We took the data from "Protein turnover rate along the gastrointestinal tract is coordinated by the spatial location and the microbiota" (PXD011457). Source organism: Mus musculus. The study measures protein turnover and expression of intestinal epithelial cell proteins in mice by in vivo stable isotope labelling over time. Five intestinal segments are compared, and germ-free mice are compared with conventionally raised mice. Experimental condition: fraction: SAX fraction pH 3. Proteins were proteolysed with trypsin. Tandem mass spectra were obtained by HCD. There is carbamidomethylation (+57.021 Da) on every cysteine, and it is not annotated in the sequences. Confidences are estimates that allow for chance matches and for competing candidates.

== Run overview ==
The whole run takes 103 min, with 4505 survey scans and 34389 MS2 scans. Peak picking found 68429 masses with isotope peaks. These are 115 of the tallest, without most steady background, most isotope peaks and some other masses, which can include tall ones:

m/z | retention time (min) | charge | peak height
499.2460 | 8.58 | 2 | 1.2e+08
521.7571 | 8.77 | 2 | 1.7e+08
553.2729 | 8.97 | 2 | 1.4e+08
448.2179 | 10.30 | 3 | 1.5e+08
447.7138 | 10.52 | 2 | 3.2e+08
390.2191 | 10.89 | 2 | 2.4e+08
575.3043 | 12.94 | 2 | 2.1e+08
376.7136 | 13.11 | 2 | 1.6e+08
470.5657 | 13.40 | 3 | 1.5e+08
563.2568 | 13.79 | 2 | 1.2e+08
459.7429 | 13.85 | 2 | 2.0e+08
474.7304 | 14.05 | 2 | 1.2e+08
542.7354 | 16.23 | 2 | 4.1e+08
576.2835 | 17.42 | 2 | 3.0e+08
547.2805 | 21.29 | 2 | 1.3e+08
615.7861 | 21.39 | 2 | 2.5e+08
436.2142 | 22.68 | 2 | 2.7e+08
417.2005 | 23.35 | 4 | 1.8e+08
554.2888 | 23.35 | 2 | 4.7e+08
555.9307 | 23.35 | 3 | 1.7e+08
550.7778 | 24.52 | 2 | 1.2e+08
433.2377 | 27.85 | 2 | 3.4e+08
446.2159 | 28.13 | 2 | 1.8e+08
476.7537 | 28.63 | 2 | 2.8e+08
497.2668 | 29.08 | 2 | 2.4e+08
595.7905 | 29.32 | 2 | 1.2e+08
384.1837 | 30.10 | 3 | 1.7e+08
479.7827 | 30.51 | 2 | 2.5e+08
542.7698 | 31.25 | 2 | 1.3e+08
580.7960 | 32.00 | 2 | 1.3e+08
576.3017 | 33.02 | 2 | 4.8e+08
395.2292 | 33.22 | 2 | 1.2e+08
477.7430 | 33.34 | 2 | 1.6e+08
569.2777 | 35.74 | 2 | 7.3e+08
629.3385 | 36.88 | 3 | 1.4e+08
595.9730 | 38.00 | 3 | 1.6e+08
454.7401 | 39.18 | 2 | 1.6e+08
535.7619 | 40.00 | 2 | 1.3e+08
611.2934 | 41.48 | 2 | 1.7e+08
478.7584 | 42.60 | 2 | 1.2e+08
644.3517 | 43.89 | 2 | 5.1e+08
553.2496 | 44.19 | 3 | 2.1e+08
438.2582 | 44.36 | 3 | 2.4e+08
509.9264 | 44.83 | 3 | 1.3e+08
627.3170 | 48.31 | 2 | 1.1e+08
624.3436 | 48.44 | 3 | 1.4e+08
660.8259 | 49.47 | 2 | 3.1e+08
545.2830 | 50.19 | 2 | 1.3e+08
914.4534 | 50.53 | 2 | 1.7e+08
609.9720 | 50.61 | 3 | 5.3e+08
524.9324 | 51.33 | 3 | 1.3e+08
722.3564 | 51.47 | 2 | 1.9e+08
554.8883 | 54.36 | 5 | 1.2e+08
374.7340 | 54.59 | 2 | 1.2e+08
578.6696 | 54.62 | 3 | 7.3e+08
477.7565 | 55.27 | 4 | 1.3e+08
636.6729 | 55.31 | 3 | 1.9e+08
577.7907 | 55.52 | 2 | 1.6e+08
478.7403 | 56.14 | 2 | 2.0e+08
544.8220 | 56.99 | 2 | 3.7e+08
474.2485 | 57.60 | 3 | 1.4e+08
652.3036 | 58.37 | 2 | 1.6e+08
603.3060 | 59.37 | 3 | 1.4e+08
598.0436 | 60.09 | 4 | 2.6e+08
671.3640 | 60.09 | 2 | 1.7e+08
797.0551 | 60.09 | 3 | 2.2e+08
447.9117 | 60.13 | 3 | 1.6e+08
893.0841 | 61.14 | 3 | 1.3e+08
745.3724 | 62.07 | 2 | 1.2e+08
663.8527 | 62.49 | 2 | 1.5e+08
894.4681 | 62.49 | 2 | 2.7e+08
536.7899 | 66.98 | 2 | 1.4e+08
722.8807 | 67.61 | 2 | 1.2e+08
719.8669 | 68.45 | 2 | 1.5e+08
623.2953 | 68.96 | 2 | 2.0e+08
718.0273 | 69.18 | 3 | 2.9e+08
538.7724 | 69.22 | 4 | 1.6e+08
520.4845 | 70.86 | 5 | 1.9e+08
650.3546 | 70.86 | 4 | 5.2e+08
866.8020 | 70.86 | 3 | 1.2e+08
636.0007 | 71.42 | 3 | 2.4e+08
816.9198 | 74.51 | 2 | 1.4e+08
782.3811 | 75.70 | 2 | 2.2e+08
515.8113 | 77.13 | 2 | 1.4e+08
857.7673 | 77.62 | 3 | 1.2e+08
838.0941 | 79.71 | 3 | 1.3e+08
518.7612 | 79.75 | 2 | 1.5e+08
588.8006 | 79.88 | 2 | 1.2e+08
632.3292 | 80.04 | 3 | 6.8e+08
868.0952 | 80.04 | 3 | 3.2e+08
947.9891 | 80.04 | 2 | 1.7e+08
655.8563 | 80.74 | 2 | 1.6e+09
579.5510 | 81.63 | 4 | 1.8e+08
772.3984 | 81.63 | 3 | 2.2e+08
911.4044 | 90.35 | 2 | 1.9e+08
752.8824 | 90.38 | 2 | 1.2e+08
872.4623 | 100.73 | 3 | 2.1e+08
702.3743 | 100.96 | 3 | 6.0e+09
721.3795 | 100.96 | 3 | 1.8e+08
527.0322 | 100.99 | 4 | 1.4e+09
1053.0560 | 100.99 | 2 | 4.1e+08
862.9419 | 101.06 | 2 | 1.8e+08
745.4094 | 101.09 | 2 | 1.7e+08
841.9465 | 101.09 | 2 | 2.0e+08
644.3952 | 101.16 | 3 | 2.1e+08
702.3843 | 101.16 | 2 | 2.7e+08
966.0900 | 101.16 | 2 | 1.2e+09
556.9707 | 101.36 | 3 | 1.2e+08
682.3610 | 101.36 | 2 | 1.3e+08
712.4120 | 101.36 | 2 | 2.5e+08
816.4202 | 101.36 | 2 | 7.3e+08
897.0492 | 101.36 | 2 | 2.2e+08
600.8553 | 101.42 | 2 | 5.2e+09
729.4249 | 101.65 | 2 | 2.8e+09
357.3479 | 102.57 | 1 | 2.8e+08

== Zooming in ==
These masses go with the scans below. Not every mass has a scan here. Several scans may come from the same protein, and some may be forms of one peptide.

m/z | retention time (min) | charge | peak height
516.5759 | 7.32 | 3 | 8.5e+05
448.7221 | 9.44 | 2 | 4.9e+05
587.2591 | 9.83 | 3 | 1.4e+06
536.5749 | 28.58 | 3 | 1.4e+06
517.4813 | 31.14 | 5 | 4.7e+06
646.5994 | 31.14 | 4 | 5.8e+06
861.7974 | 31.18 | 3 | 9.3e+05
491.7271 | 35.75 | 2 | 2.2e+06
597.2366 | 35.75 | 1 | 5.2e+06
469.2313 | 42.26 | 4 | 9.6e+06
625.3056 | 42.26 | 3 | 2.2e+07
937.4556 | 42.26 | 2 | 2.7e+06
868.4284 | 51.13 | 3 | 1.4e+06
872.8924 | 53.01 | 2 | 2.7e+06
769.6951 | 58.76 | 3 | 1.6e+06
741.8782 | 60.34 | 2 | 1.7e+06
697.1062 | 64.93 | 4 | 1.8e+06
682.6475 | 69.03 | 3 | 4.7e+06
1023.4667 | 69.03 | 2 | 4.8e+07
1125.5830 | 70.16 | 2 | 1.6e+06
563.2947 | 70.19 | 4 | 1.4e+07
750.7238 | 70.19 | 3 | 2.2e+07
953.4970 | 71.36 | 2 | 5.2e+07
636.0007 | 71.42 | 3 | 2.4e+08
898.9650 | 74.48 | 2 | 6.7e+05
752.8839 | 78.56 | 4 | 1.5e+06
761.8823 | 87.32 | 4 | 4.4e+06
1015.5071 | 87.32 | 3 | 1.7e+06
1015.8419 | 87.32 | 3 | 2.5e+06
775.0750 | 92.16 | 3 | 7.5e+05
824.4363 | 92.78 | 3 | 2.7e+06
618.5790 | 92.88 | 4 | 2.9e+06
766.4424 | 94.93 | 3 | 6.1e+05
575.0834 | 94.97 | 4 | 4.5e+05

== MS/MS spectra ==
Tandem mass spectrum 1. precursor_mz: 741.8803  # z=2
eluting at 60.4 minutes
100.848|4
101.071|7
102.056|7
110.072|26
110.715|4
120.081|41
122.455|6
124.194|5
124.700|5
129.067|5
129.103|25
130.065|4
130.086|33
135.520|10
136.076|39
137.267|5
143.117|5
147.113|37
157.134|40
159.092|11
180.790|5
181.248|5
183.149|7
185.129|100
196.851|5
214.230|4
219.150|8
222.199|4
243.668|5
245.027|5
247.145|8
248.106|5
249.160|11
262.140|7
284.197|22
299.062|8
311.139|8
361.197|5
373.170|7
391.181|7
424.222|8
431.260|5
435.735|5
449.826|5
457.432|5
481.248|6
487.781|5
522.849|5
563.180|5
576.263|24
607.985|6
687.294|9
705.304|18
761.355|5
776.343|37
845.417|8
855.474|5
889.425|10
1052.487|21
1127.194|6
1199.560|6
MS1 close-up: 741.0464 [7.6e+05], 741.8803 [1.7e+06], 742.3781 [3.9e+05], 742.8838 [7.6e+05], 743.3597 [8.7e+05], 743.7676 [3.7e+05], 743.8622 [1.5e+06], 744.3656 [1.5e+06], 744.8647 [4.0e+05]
Matches:
  IAVFYIAEGQEDK: firm, 99%
Ion assignments: 147.113 y(1)+; 262.140 y(2)+; 391.181 y(3)+; 576.263 y(5)+; 705.304 y(6)+; 776.343 y(7)+; 889.425 y(8)+; 1052.487 y(9)+; 1199.560 y(10)+; 185.129 b(2)+; 284.197 b(3)+; 129.103 y(1)-H2O+; 130.086 y(1)-NH3+; 373.170 y(3)-H2O+; 687.294 y(6)-H2O+; 157.134 a(2)+; 219.150 internal VF-CO; 247.145 internal VF; 311.139 internal FY; 424.222 internal FYI; 481.248 internal AVFY; 101.071 immonium Q; 102.056 immonium E; 120.081 immonium F; 136.076 immonium Y

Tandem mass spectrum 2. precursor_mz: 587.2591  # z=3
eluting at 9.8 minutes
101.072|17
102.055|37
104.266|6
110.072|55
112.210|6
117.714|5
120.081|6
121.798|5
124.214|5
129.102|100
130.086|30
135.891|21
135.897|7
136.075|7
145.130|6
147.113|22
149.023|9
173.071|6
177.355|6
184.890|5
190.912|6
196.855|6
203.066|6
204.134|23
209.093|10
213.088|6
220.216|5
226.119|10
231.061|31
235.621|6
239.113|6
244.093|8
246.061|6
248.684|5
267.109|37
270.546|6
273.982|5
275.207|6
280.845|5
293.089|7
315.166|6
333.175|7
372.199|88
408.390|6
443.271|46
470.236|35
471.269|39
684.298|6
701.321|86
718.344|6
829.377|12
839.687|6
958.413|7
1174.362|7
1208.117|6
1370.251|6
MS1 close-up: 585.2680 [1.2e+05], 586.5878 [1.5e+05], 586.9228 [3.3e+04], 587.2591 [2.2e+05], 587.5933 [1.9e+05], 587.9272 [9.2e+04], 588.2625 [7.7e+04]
Matches:
  CVLPPMDGYPHCEGK: good, 90%
Ion assignments: 147.113 y(1)+; 204.134 y(2)+; 333.175 y(3)+; 470.236 b(4)+; 129.102 y(1)-H2O+; 130.086 y(1)-NH3+; 315.166 y(3)-H2O+; 102.055 immonium E; 110.072 immonium H; 136.075 immonium Y

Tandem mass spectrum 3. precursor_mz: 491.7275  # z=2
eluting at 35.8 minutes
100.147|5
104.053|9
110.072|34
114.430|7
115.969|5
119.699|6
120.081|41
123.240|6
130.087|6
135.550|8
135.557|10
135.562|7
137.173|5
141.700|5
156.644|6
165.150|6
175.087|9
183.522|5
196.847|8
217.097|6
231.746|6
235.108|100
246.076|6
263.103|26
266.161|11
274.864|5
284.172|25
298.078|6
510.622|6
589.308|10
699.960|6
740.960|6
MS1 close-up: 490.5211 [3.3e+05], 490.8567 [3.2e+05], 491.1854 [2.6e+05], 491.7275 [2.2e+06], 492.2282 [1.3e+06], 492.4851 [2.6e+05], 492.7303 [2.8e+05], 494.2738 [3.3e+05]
Matches:
  DFMASFHK: good, 90%
Ion assignments: 284.172 y(2)+; 589.308 y(5)+; 263.103 b(2)+; 130.087 y(1)-NH3+; 266.161 y(2)-H2O+; 235.108 a(2)+; 104.053 immonium M; 110.072 immonium H; 120.081 immonium F

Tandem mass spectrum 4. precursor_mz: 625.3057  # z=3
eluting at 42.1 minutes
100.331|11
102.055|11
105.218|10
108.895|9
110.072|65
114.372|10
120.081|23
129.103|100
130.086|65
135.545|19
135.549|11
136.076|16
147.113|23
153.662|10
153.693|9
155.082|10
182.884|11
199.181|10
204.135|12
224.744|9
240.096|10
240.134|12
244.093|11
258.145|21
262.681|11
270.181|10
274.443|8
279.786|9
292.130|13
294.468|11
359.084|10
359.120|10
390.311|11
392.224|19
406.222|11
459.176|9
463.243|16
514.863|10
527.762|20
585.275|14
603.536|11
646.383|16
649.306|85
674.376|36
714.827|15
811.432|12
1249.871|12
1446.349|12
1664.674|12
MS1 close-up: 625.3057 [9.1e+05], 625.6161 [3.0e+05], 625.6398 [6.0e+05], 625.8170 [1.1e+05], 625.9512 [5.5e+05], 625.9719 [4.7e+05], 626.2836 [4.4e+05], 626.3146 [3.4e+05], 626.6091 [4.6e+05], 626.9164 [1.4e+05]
Matches:
  AFRWLHNEDQMAVEK: firm, 99%
Ion assignments: 147.113 y(1)+; 674.376 b(5)+; 811.432 b(6)+; 406.222 b(6)++; 463.243 b(7)++; 527.762 b(8)++; 585.275 b(9)++; 649.306 b(10)++; 714.827 b(11)++; 129.103 y(1)-H2O+; 130.086 y(1)-NH3+; 258.145 y(2)-H2O+; 646.383 a(5)+; 244.093 internal NE; 359.120 internal NED; 102.055 immonium E; 110.072 immonium H; 120.081 immonium F

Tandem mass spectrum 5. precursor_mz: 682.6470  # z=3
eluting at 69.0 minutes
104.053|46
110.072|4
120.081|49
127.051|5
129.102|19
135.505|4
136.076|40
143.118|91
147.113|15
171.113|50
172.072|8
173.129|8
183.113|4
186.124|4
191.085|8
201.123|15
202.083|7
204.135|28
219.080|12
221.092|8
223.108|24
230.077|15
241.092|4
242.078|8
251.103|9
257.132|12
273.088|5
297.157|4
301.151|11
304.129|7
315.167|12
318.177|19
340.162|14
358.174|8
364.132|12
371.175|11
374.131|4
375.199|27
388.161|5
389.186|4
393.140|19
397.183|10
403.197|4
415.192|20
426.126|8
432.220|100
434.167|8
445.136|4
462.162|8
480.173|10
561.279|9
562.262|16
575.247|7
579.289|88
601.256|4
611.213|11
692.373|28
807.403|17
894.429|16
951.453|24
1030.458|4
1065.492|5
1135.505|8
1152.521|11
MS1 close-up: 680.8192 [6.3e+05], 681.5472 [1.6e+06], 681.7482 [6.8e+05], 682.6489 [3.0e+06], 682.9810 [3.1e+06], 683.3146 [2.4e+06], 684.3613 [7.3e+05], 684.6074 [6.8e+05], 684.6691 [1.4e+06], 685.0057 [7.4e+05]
Matches:
  AVMSYGGDLSNGSDLFGGNGK: firm, 99%
Ion assignments: 147.113 y(1)+; 204.135 y(2)+; 318.177 y(3)+; 375.199 y(4)+; 432.220 y(5)+; 579.289 y(6)+; 692.373 y(7)+; 807.403 y(8)+; 894.429 y(9)+; 951.453 y(10)+; 1065.492 y(11)+; 171.113 b(2)+; 389.186 b(4)+; 129.102 y(1)-H2O+; 186.124 y(2)-H2O+; 301.151 y(3)-NH3+; 358.174 y(4)-NH3+; 415.192 y(5)-NH3+; 562.262 y(6)-NH3+; 1135.505 y(12)-NH3+; 371.175 b(4)-H2O+; 143.118 a(2)+; 172.072 internal NG; 173.129 internal LS-CO; 183.113 internal LS-H2O; 191.085 internal MS-CO; 201.123 internal LS; 202.083 internal SN; 219.080 internal MS; 221.092 internal YG; 223.108 internal SY-CO; 230.077 internal GGD; 251.103 internal SY; 297.157 internal LSN-H2O; 315.167 internal LSN; 374.131 internal NGSD; 393.140 internal YGGD; 104.053 immonium M; 120.081 immonium F; 136.076 immonium Y

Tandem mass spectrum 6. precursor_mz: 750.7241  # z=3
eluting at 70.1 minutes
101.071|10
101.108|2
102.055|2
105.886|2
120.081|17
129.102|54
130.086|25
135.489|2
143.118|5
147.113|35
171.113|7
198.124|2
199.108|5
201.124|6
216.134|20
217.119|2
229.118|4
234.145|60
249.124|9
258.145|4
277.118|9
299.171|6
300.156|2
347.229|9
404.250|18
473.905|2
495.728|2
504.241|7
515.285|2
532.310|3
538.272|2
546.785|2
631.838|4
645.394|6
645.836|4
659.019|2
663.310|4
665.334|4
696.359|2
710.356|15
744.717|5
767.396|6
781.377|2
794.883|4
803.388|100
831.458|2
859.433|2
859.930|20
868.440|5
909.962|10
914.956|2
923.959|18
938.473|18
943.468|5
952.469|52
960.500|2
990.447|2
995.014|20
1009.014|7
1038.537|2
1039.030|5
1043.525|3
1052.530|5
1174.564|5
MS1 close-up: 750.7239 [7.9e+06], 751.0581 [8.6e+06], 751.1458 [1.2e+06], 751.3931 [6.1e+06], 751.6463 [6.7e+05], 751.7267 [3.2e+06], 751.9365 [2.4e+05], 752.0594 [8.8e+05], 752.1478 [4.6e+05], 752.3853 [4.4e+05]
Matches:
  FETERGMRIAVEADLQGLSK: firm, 99%
Ion assignments: 147.113 y(1)+; 234.145 y(2)+; 347.229 y(3)+; 404.250 y(4)+; 532.310 y(5)+; 645.394 y(6)+; 831.458 y(8)+; 960.500 y(9)+; 277.118 b(2)+; 663.310 b(5)+; 504.241 b(8)++; 645.836 b(11)++; 710.356 b(12)++; 803.388 b(14)++; 859.930 b(15)++; 923.959 b(16)++; 952.469 b(17)++; 1009.014 b(18)++; 1052.530 b(19)++; 129.102 y(1)-H2O+; 130.086 y(1)-NH3+; 216.134 y(2)-H2O+; 217.119 y(2)-NH3+; 515.285 y(5)-NH3+; 258.145 y(5)-NH3++; 943.468 y(9)-NH3+; 990.447 b(8)-NH3+; 495.728 b(8)-NH3++; 1174.564 b(10)-NH3+; 794.883 b(14)-NH3++; 914.956 b(16)-H2O++; 1043.525 b(19)-H2O++; 249.124 a(2)+; 744.717 prec-H2O+++; 143.118 internal AV-CO; 171.113 internal AV; 201.124 internal LS; 229.118 internal VE; 299.171 internal LQG; 300.156 internal AVE; 101.071 immonium Q; 101.108 immonium K; 102.055 immonium E; 120.081 immonium F

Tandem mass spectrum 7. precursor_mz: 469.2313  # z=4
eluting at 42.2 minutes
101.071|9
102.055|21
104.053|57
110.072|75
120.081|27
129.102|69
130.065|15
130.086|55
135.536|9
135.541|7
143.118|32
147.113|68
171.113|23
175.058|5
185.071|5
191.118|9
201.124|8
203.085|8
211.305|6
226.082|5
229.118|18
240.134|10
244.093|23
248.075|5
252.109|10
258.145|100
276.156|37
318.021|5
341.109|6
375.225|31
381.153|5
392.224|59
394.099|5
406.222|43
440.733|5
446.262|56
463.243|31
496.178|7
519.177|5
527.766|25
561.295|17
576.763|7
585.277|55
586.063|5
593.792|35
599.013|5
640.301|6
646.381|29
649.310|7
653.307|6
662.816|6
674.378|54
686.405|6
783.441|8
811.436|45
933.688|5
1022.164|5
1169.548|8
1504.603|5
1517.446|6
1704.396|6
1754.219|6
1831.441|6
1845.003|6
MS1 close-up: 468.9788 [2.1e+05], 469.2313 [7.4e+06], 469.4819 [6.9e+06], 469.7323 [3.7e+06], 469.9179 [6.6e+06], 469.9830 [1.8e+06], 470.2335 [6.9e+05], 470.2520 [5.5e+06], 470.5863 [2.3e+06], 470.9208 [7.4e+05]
Same neutral mass as scan 4, in a different charge state and at about the same time. The peaks in common include that scan's b(5)+, b(6)+, b(6)++, b(7)++, b(8)++, b(9)++, b(10)++ and y(1)+.
Matches:
  AFRWLHNEDQMAVEK: firm, 99%
Ion assignments: 147.113 y(1)+; 276.156 y(2)+; 375.225 y(3)+; 446.262 y(4)+; 561.295 b(4)+; 674.378 b(5)+; 811.436 b(6)+; 406.222 b(6)++; 463.243 b(7)++; 527.766 b(8)++; 1169.548 b(9)+; 585.277 b(9)++; 649.310 b(10)++; 129.102 y(1)-H2O+; 130.086 y(1)-NH3+; 258.145 y(2)-H2O+; 576.763 b(9)-NH3++; 640.301 b(10)-H2O++; 191.118 a(2)+; 646.381 a(5)+; 783.441 a(6)+; 143.118 internal AV-CO; 171.113 internal AV; 201.124 internal VE-CO; 203.085 internal MA; 226.082 internal NE-H2O; 229.118 internal VE; 244.093 internal NE; 252.109 internal HN; 381.153 internal HNE; 496.178 internal HNED; 101.071 immonium Q; 102.055 immonium E; 104.053 immonium M; 110.072 immonium H; 120.081 immonium F

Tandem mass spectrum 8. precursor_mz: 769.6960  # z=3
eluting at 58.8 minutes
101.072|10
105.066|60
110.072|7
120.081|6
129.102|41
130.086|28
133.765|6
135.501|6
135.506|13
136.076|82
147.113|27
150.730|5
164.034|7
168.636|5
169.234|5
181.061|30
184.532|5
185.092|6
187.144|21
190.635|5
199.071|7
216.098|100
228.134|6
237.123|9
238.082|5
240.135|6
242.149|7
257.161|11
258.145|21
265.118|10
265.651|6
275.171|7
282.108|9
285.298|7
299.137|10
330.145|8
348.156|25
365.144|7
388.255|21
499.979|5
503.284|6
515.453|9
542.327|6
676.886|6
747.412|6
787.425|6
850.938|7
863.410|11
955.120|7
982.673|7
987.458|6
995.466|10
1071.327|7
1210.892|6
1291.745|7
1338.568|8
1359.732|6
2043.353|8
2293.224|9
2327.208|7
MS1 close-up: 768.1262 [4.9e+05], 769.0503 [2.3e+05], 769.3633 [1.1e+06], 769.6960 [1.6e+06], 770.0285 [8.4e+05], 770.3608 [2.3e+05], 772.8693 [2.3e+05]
Matches:
  SQTTYYAQCYRHMLDLQK picked at isotope +1: good, 90%
Ion assignments: 147.113 y(1)+; 275.171 y(2)+; 388.255 y(3)+; 503.284 y(4)+; 747.412 y(6)+; 863.410 y(13)++; 995.466 y(15)++; 216.098 b(2)+; 129.102 y(1)-H2O+; 130.086 y(1)-NH3+; 257.161 y(2)-H2O+; 258.145 y(2)-NH3+; 199.071 b(2)-NH3+; 299.137 b(3)-H2O+; 237.123 internal TY-CO; 242.149 internal LQ; 265.118 internal TY; 101.072 immonium Q; 110.072 immonium H; 136.076 immonium Y

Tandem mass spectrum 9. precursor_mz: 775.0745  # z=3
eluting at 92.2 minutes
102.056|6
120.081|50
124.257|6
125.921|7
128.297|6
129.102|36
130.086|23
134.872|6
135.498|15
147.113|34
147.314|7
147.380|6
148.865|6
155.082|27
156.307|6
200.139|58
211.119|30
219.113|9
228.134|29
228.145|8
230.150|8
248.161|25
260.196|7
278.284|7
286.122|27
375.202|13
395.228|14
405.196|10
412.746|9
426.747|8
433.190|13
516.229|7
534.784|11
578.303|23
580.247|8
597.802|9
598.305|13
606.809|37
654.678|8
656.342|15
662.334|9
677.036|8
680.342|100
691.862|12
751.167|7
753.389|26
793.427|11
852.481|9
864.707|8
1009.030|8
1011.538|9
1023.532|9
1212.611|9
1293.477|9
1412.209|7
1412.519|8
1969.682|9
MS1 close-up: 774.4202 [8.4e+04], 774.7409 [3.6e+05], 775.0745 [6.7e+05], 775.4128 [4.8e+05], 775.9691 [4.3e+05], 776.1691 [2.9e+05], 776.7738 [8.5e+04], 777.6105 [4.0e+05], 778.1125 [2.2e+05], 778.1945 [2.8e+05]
Matches:
  NLFHRAISESGVAFIPGMFTK picked at isotope +1: firm, 99%
Ion assignments: 147.113 y(1)+; 248.161 y(2)+; 395.228 y(3)+; 680.342 y(6)+; 793.427 y(7)+; 1011.538 y(9)+; 228.134 b(2)+; 375.202 b(3)+; 852.481 b(7)+; 426.747 b(7)++; 534.784 b(9)++; 578.303 b(10)++; 1212.611 b(11)+; 606.809 b(11)++; 656.342 b(12)++; 691.862 b(13)++; 129.102 y(1)-H2O+; 130.086 y(1)-NH3+; 230.150 y(2)-H2O+; 662.334 y(6)-H2O+; 597.802 b(11)-H2O++; 200.139 a(2)+; 155.082 internal PG; 219.113 internal AF; 228.145 internal RA; 286.122 internal PGM; 433.190 internal PGMF; 102.056 immonium E; 120.081 immonium F; 598.305 b(11)-H2O++ iso1

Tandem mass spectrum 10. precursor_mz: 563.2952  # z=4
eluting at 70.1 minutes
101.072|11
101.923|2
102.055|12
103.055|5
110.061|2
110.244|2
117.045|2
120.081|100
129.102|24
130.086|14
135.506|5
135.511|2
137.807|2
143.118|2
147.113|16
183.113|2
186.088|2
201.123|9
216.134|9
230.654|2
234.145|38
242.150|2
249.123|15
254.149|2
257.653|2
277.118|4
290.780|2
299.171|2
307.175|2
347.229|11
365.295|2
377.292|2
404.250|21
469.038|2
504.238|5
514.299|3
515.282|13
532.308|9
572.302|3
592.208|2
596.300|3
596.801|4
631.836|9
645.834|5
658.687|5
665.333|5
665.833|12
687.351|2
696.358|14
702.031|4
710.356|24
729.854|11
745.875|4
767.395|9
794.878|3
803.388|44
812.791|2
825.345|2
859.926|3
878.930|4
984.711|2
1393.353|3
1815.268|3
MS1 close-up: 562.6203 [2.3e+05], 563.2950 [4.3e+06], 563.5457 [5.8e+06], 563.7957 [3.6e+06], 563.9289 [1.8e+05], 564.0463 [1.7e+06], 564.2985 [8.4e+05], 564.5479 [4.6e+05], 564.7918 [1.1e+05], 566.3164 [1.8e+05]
Same neutral mass as scan 6, in a different charge state and at about the same time. Recurring here: that scan's b(12)++, b(14)++, b(15)++, y(1)+, y(2)+, y(3)+, y(4)+ and y(5)+.
Matches:
  FETERGMRIAVEADLQGLSK: firm, 99%
Ion assignments: 147.113 y(1)+; 234.145 y(2)+; 347.229 y(3)+; 404.250 y(4)+; 532.308 y(5)+; 658.687 y(18)+++; 277.118 b(2)+; 504.238 b(8)++; 596.300 b(10)++; 645.834 b(11)++; 710.356 b(12)++; 745.875 b(13)++; 803.388 b(14)++; 859.926 b(15)++; 129.102 y(1)-H2O+; 130.086 y(1)-NH3+; 216.134 y(2)-H2O+; 514.299 y(5)-H2O+; 515.282 y(5)-NH3+; 257.653 y(5)-H2O++; 794.878 b(14)-NH3++; 249.123 a(2)+; 183.113 internal LS-H2O; 186.088 internal QG; 201.123 internal LS; 242.150 internal LQ; 299.171 internal LQG; 101.072 immonium Q; 102.055 immonium E; 120.081 immonium F; 596.801 b(10)++ iso1

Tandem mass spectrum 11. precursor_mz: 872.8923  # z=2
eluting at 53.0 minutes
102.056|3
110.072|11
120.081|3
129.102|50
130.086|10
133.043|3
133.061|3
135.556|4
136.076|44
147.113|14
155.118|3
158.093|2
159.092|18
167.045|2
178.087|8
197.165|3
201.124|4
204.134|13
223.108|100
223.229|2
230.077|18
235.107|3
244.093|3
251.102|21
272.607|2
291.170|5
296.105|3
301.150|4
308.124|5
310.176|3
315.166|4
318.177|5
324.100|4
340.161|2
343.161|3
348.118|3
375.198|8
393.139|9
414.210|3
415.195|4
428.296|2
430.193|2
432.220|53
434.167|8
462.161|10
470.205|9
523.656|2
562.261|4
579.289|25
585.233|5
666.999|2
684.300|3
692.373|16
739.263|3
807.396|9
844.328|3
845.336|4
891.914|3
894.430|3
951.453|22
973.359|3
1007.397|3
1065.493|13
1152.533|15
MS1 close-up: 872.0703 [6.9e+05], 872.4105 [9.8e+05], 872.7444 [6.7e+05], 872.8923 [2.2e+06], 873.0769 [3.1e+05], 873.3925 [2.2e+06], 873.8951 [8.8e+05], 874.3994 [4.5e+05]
Relative to scan 5, this peptide measures about 301.15 Da lighter. The peaks in common include that scan's y(4)+, y(5)+, y(6)+, y(7)+, y(8)+, y(9)+, y(10)+ and y(11)+.
Matches:
  SYGGDLSNGSDLFGGNGK: firm, 99%
Ion assignments: 147.113 y(1)+; 204.134 y(2)+; 318.177 y(3)+; 375.198 y(4)+; 432.220 y(5)+; 579.289 y(6)+; 692.373 y(7)+; 807.396 y(8)+; 894.430 y(9)+; 951.453 y(10)+; 1065.493 y(11)+; 1152.533 y(12)+; 251.102 b(2)+; 308.124 b(3)+; 129.102 y(1)-H2O+; 130.086 y(1)-NH3+; 301.150 y(3)-NH3+; 415.195 y(5)-NH3+; 562.261 y(6)-NH3+; 462.161 b(5)-H2O+; 223.108 a(2)+; 201.124 internal LS; 230.077 internal GGD; 315.166 internal LSN; 343.161 internal GGDL; 393.139 internal YGGD; 430.193 internal DLSN; 120.081 immonium F; 136.076 immonium Y

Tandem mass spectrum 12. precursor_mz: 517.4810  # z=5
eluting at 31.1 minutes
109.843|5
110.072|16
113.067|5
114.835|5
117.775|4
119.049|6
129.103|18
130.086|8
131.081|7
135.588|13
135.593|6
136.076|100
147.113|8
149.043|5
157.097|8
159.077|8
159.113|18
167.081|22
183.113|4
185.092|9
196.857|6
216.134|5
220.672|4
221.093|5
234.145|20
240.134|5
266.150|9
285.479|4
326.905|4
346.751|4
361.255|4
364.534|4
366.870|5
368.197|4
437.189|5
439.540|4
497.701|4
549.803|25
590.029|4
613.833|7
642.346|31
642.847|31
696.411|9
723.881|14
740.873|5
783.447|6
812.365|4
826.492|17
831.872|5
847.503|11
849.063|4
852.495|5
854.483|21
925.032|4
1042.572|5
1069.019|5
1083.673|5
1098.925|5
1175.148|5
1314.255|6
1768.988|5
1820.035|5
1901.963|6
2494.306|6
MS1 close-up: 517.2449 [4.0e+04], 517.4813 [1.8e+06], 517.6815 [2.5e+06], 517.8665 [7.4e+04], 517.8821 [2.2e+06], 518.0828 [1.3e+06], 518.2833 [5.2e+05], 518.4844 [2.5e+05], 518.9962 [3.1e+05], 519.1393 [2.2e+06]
Matches:
  GTVQRLGAAPSVYGGAGGHGTRISVSK: good, 90%
Ion assignments: 147.113 y(1)+; 234.145 y(2)+; 847.503 y(8)+; 549.803 y(11)++; 366.870 y(11)+++; 613.833 y(13)++; 642.346 y(14)++; 723.881 y(15)++; 159.077 b(2)+; 783.447 b(8)+; 854.483 b(9)+; 129.103 y(1)-H2O+; 130.086 y(1)-NH3+; 216.134 y(2)-H2O+; 240.134 b(3)-H2O+; 368.197 b(4)-H2O+; 131.081 a(2)+; 826.492 a(9)+; 157.097 internal PS-CO; 167.081 internal PS-H2O; 185.092 internal PS; 221.093 internal YG; 110.072 immonium H; 136.076 immonium Y; 642.847 y(14)++ iso1

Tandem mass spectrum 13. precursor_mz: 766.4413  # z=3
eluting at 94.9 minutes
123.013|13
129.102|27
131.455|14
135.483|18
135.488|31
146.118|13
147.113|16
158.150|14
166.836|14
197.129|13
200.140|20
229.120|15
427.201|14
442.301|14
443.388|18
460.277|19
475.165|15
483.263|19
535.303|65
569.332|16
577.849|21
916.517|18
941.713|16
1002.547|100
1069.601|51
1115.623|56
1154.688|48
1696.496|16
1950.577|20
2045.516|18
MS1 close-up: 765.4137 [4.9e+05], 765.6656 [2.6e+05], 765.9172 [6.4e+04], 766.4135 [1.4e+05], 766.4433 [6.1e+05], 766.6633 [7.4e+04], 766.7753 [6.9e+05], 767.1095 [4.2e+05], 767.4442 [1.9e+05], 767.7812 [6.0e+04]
Matches:
  LRKLELSDNIISGGLEVLAEK: good, 90%
Ion assignments: 147.113 y(1)+; 460.277 y(4)+; 1002.547 y(10)+; 1115.623 y(11)+; 1069.601 b(9)+; 535.303 b(9)++; 129.102 y(1)-H2O+; 229.120 internal EV

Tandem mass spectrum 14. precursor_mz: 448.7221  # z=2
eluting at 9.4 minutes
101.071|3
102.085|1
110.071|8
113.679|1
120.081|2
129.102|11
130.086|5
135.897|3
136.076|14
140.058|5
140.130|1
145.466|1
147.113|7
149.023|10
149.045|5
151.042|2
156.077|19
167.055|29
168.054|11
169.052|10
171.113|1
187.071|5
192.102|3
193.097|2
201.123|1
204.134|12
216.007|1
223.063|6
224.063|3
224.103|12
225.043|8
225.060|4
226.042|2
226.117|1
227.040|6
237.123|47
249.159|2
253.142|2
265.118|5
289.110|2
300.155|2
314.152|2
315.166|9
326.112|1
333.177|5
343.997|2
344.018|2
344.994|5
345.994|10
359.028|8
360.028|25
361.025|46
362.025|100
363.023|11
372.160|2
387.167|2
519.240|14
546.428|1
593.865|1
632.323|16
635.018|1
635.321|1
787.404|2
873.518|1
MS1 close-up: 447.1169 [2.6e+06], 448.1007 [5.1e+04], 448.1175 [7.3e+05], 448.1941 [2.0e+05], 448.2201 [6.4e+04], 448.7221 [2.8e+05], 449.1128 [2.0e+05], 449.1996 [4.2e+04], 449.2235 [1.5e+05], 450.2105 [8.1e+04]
Matches:
  TYLGEEGK: firm, 99%
Ion assignments: 147.113 y(1)+; 204.134 y(2)+; 333.177 y(3)+; 519.240 y(5)+; 632.323 y(6)+; 265.118 b(2)+; 129.102 y(1)-H2O+; 130.086 y(1)-NH3+; 315.166 y(3)-H2O+; 237.123 a(2)+; 300.155 internal LGE; 136.076 immonium Y

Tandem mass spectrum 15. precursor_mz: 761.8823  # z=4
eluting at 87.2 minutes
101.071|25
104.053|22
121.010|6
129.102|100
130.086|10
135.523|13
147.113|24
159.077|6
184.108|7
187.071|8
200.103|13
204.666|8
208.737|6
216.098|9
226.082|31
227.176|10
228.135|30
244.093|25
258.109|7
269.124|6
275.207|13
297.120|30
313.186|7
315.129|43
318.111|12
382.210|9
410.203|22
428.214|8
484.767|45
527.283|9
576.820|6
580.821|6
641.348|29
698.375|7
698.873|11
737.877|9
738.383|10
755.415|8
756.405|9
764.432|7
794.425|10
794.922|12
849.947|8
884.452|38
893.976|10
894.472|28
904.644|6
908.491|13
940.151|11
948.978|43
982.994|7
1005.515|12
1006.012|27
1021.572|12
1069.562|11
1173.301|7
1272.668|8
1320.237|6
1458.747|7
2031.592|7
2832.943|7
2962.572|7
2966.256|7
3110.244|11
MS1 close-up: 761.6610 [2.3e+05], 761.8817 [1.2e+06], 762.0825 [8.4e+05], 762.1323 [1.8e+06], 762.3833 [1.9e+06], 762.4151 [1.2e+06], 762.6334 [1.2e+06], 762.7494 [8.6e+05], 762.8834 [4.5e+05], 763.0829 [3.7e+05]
Matches:
  ENALVQMADASQAQLAMNHLSGQRLYGK: good, 90%
Ion assignments: 147.113 y(1)+; 764.432 y(6)+; 908.491 y(8)+; 1021.572 y(9)+; 1272.668 y(11)+; 737.877 y(13)++; 794.425 y(14)++; 893.976 y(16)++; 244.093 b(2)+; 315.129 b(3)+; 428.214 b(4)+; 527.283 b(5)+; 129.102 y(1)-H2O+; 130.086 y(1)-NH3+; 849.947 y(15)-NH3++; 226.082 b(2)-H2O+; 297.120 b(3)-H2O+; 410.203 b(4)-H2O+; 216.098 a(2)+; 258.109 internal ADA; 313.186 internal AQL; 318.111 internal MAD; 101.071 immonium Q; 104.053 immonium M; 738.383 y(13)++ iso1; 794.922 y(14)++ iso1

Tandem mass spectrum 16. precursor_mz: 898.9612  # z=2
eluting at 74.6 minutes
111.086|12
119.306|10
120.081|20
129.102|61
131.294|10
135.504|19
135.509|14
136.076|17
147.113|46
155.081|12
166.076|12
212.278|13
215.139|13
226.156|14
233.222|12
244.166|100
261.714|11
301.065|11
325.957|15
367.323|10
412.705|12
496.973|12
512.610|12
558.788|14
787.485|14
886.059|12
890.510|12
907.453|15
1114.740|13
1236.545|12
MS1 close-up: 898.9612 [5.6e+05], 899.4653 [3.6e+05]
Matches: no reliable match

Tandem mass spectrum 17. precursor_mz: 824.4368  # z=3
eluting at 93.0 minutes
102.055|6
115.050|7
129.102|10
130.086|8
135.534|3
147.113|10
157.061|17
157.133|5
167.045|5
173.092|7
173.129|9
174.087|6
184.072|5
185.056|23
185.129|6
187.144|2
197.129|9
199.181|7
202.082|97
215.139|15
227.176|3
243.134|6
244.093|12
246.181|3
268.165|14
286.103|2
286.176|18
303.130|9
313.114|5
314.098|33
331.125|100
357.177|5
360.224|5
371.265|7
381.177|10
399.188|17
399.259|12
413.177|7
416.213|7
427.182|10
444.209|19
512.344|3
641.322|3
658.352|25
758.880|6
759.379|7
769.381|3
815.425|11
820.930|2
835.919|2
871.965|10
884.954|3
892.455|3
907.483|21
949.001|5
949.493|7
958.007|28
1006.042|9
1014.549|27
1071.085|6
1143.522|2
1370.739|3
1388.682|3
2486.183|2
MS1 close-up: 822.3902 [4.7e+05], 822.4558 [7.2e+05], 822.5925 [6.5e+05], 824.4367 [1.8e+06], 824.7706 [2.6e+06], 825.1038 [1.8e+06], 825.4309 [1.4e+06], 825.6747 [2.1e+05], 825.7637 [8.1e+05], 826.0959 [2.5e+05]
Matches:
  SNEILTAIIQGMRKEEPSNNVK: firm, 99%
Ion assignments: 147.113 y(1)+; 246.181 y(2)+; 360.224 y(3)+; 758.880 y(13)++; 815.425 y(14)++; 871.965 y(15)++; 958.007 y(17)++; 1014.549 y(18)++; 1071.085 y(19)++; 202.082 b(2)+; 331.125 b(3)+; 444.209 b(4)+; 907.483 b(16)++; 129.102 y(1)-H2O+; 130.086 y(1)-NH3+; 769.381 y(7)-H2O+; 949.001 y(17)-H2O++; 949.493 y(17)-NH3++; 1006.042 y(18)-NH3++; 184.072 b(2)-H2O+; 185.056 b(2)-NH3+; 313.114 b(3)-H2O+; 314.098 b(3)-NH3+; 427.182 b(4)-NH3+; 174.087 a(2)+; 303.130 a(3)+; 416.213 a(4)+; 157.133 internal AI-CO; 173.092 internal TA; 185.129 internal AI; 187.144 internal LT-CO; 197.129 internal LT-H2O; 199.181 internal IL-CO; 215.139 internal LT; 227.176 internal IL; 243.134 internal EI; 244.093 internal NE; 268.165 internal LTA-H2O; 286.176 internal LTA; 357.177 internal NEI; 399.259 internal ILTA; 413.177 internal PSNN; 102.055 immonium E; 759.379 y(13)++ iso1

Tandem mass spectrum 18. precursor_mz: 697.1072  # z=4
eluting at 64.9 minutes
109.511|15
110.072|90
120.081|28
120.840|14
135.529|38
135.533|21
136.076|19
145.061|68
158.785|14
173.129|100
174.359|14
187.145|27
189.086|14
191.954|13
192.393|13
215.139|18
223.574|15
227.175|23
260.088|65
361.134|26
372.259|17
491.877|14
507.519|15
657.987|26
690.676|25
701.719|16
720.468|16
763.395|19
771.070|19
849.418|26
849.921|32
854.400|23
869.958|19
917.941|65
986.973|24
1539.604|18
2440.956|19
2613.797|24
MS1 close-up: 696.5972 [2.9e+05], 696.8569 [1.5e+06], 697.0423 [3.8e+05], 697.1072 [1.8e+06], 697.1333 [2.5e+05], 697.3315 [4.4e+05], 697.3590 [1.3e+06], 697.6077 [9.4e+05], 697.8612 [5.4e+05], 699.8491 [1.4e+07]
Matches:
  SGDTLLLLHHGDFSAEEVFRREQK picked at isotope +1: good, 90%
Ion assignments: 763.395 y(12)++; 849.418 y(14)++; 917.941 y(15)++; 657.987 y(16)+++; 771.070 y(19)+++; 145.061 b(2)+; 260.088 b(3)+; 361.134 b(4)+; 187.145 internal TL-CO; 215.139 internal TL; 227.175 internal LL; 110.072 immonium H; 120.081 immonium F; 849.921 y(14)++ iso1

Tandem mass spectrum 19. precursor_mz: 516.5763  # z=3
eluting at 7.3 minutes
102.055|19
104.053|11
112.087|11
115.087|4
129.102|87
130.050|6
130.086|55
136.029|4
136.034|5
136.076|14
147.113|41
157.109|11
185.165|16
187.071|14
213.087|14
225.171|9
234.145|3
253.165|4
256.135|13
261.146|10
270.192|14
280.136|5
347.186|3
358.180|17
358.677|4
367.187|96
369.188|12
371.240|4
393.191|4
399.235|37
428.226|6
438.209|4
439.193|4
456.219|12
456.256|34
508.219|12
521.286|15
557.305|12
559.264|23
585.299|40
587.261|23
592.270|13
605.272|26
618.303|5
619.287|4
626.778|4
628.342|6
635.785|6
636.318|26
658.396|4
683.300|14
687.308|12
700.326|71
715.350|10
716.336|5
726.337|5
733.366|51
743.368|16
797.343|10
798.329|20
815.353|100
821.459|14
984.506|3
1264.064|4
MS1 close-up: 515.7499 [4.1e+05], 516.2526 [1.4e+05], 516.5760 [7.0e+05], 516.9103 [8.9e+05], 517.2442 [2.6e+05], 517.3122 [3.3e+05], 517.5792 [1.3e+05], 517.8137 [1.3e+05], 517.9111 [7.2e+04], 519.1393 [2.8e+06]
Matches:
  RLEGEDDPDRSMK: firm, 99%
Ion assignments: 147.113 y(1)+; 521.286 y(4)+; 261.146 y(4)++; 636.318 y(5)+; 733.366 y(6)+; 367.187 y(6)++; 270.192 b(2)+; 399.235 b(3)+; 456.256 b(4)+; 585.299 b(5)+; 700.326 b(6)+; 815.353 b(7)+; 592.270 b(10)++; 635.785 b(11)++; 129.102 y(1)-H2O+; 130.086 y(1)-NH3+; 618.303 y(5)-H2O+; 619.287 y(5)-NH3+; 715.350 y(6)-H2O+; 716.336 y(6)-NH3+; 358.180 y(6)-H2O++; 358.677 y(6)-NH3++; 687.308 y(12)-H2O++; 253.165 b(2)-NH3+; 683.300 b(6)-NH3+; 797.343 b(7)-H2O+; 798.329 b(7)-NH3+; 626.778 b(11)-H2O++; 371.240 a(3)+; 557.305 a(5)+; 187.071 internal EG; 213.087 internal DP; 369.188 internal PDR; 456.219 internal PDRS; 587.261 internal PDRSM; 102.055 immonium E; 104.053 immonium M; 112.087 immonium R-NH3

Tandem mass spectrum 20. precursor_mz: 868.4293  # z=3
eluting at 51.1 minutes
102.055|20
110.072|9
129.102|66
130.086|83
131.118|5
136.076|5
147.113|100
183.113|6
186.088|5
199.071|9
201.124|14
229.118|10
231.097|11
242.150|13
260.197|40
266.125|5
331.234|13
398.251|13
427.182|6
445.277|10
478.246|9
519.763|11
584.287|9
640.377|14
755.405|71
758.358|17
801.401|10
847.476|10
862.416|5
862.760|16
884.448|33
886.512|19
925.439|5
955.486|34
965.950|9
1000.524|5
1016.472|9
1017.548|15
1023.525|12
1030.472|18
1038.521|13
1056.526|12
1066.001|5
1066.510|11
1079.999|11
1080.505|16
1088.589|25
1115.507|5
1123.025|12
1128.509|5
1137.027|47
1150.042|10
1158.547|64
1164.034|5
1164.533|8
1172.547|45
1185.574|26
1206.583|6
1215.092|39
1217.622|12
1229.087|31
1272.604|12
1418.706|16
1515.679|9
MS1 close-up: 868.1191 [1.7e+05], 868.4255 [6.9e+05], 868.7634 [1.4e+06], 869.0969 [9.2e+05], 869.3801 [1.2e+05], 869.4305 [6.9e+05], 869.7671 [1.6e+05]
Matches:
  LQRELDEATESNEAMGREVNALK: firm, 99%
Ion assignments: 147.113 y(1)+; 260.197 y(2)+; 331.234 y(3)+; 445.277 y(4)+; 886.512 y(8)+; 1017.548 y(9)+; 1088.589 y(10)+; 1217.622 y(11)+; 1418.706 y(13)+; 242.150 b(2)+; 398.251 b(3)+; 640.377 b(5)+; 755.405 b(6)+; 884.448 b(7)+; 955.486 b(8)+; 478.246 b(8)++; 1056.526 b(9)+; 1185.574 b(10)+; 1272.604 b(11)+; 1515.679 b(13)+; 965.950 b(17)++; 1030.472 b(18)++; 1079.999 b(19)++; 1137.027 b(20)++; 1172.547 b(21)++; 1229.087 b(22)++; 129.102 y(1)-H2O+; 130.086 y(1)-NH3+; 1000.524 y(9)-NH3+; 1038.521 b(9)-H2O+; 519.763 b(9)-H2O++; 584.287 b(10)-H2O++; 1128.509 b(20)-NH3++; 1164.034 b(21)-NH3++; 862.760 prec-NH3+++; 186.088 internal NA; 201.124 internal LD-CO; 229.118 internal LD; 231.097 internal TE; 102.055 immonium E; 1080.505 b(19)++ iso1; 1164.533 b(21)-NH3++ iso1

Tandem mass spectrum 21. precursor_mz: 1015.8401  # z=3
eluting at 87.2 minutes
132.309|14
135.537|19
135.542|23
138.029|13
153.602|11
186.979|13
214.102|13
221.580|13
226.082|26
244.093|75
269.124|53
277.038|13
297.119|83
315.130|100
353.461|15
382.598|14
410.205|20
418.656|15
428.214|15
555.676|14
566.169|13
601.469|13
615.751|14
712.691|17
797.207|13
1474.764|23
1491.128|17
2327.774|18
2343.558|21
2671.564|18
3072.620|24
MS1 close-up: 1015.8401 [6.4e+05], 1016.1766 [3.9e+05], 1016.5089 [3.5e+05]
Matches:
  ENALVQMADASQAQLAMNHLSGQRLYGK picked at isotope +1: tentative, 60%
Ion assignments: 1474.764 y(13)+; 244.093 b(2)+; 315.130 b(3)+; 428.214 b(4)+; 226.082 b(2)-H2O+; 297.119 b(3)-H2O+; 410.205 b(4)-H2O+

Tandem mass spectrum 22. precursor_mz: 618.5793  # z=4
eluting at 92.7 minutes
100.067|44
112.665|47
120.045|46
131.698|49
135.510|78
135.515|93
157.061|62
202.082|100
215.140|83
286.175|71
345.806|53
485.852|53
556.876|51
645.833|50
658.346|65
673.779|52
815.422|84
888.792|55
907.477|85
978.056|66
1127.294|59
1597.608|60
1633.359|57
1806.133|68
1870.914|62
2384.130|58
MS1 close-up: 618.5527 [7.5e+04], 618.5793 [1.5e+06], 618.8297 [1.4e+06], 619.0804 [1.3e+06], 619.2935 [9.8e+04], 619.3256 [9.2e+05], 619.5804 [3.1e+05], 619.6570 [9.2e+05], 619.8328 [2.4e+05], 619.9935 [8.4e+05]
The same neutral mass as scan 17, in a different charge state and at about the same time. Recurring here: scan 17's b(2)+, b(16)++ and y(14)++.
Matches:
  SNEILTAIIQGMRKEEPSNNVK: tentative, 60%
Ion assignments: 815.422 y(14)++; 202.082 b(2)+; 658.346 b(6)+; 907.477 b(16)++; 286.175 internal LTA

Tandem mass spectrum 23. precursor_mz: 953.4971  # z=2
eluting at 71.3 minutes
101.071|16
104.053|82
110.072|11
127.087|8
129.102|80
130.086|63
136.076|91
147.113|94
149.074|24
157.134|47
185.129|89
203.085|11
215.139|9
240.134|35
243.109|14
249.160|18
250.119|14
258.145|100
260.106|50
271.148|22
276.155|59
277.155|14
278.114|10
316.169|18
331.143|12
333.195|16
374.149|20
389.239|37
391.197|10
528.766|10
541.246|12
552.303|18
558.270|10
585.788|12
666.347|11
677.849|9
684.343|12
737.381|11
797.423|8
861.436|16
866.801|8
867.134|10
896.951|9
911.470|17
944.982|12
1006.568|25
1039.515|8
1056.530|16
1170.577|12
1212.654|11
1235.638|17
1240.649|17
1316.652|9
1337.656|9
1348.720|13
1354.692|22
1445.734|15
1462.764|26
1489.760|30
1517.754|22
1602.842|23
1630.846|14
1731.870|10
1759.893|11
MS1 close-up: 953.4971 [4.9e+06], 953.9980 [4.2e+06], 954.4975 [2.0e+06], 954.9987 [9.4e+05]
Matches:
  LAMQNLNDRLANYLEK: firm, 99%
Ion assignments: 147.113 y(1)+; 276.155 y(2)+; 389.239 y(3)+; 552.303 y(4)+; 666.347 y(5)+; 737.381 y(6)+; 1006.568 y(8)+; 1235.638 y(10)+; 1348.720 y(11)+; 1462.764 y(12)+; 861.436 y(14)++; 896.951 y(15)++; 185.129 b(2)+; 316.169 b(3)+; 558.270 b(5)+; 1056.530 b(9)+; 528.766 b(9)++; 1240.649 b(11)+; 1354.692 b(12)+; 677.849 b(12)++; 1517.754 b(13)+; 1630.846 b(14)+; 1759.893 b(15)+; 129.102 y(1)-H2O+; 130.086 y(1)-NH3+; 258.145 y(2)-H2O+; 1445.734 y(12)-NH3+; 541.246 b(5)-NH3+; 1337.656 b(12)-NH3+; 157.134 a(2)+; 1212.654 a(11)+; 1489.760 a(13)+; 1602.842 a(14)+; 944.982 prec-NH3++; 203.085 internal AM; 243.109 internal QN; 249.160 internal YL-CO; 250.119 internal NY-CO; 260.106 internal MQ; 277.155 internal YL; 278.114 internal NY; 331.143 internal AMQ; 374.149 internal MQN; 391.197 internal NYL; 101.071 immonium Q; 104.053 immonium M; 136.076 immonium Y

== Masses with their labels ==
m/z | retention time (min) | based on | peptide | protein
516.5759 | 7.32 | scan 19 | RLEGEDDPDRSMK | Chga
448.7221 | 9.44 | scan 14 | TYLGEEGK | Ntmt1
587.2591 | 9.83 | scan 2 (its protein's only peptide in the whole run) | CVLPPMDGYPHCEGK | Mgat5 (rests on one peptide)
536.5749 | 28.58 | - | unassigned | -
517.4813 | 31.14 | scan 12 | GTVQRLGAAPSVYGGAGGHGTRISVSK | Krt20 (or a close relative)
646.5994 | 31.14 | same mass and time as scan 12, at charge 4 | GTVQRLGAAPSVYGGAGGHGTRISVSK | Krt20 (or a close relative)
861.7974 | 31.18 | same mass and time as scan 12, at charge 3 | GTVQRLGAAPSVYGGAGGHGTRISVSK | Krt20 (or a close relative)
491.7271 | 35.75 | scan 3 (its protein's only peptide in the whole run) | DFMASFHK | B4galt4 (rests on one peptide)
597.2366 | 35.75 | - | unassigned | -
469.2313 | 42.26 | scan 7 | AFRWLHNEDQMAVEK | Taldo1
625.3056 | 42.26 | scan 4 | AFRWLHNEDQMAVEK | Taldo1
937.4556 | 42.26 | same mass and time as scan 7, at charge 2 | AFRWLHNEDQMAVEK | Taldo1
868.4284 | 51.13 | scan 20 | LQRELDEATESNEAMGREVNALK | Myh11
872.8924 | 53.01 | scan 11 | SYGGDLSNGSDLFGGNGK | Krt20 (or a close relative)
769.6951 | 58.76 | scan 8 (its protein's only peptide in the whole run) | SQTTYYAQCYRHMLDLQK picked at isotope +1 | Sh3glb2 (rests on one peptide)
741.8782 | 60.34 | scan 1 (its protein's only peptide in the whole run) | IAVFYIAEGQEDK | Ralgapa2 (rests on one peptide)
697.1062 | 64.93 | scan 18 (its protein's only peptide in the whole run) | SGDTLLLLHHGDFSAEEVFRREQK picked at isotope +1 | Tmem43 (rests on one peptide)
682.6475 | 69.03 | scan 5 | AVMSYGGDLSNGSDLFGGNGK | Krt20 (or a close relative)
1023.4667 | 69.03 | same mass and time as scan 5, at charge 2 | AVMSYGGDLSNGSDLFGGNGK | Krt20 (or a close relative)
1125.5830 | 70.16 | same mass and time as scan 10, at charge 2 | FETERGMRIAVEADLQGLSK | Krt20 (or a close relative)
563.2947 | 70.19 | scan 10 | FETERGMRIAVEADLQGLSK | Krt20 (or a close relative)
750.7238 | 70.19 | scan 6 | FETERGMRIAVEADLQGLSK | Krt20 (or a close relative)
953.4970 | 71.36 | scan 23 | LAMQNLNDRLANYLEK | Krt20 (or a close relative)
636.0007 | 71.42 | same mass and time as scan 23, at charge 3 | LAMQNLNDRLANYLEK | Krt20 (or a close relative)
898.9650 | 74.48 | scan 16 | unassigned | -
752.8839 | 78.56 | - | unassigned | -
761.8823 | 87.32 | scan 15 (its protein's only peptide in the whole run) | ENALVQMADASQAQLAMNHLSGQRLYGK | Ptbp3 (rests on one peptide)
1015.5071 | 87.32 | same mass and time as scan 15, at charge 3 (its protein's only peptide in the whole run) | ENALVQMADASQAQLAMNHLSGQRLYGK | Ptbp3 (rests on one peptide)
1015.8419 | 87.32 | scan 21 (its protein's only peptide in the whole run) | ENALVQMADASQAQLAMNHLSGQRLYGK picked at isotope +1 (uncertain) | Ptbp3, if the peptide is right (rests on one peptide)
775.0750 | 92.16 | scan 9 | NLFHRAISESGVAFIPGMFTK picked at isotope +1 | Ces1f
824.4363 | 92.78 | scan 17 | SNEILTAIIQGMRKEEPSNNVK | Kpnb1
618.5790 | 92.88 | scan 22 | SNEILTAIIQGMRKEEPSNNVK (uncertain) | Kpnb1, if the peptide is right
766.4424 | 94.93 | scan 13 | LRKLELSDNIISGGLEVLAEK | Anp32e
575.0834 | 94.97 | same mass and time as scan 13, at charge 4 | LRKLELSDNIISGGLEVLAEK | Anp32e

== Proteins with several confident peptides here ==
- Scans 5, 6, 10, 11, 12 and 23: 5 peptides of Keratin, type I cytoskeletal 20 (Krt20, Q9D312). These scans cover residues 31-94 and 166-185 of its 431 residues.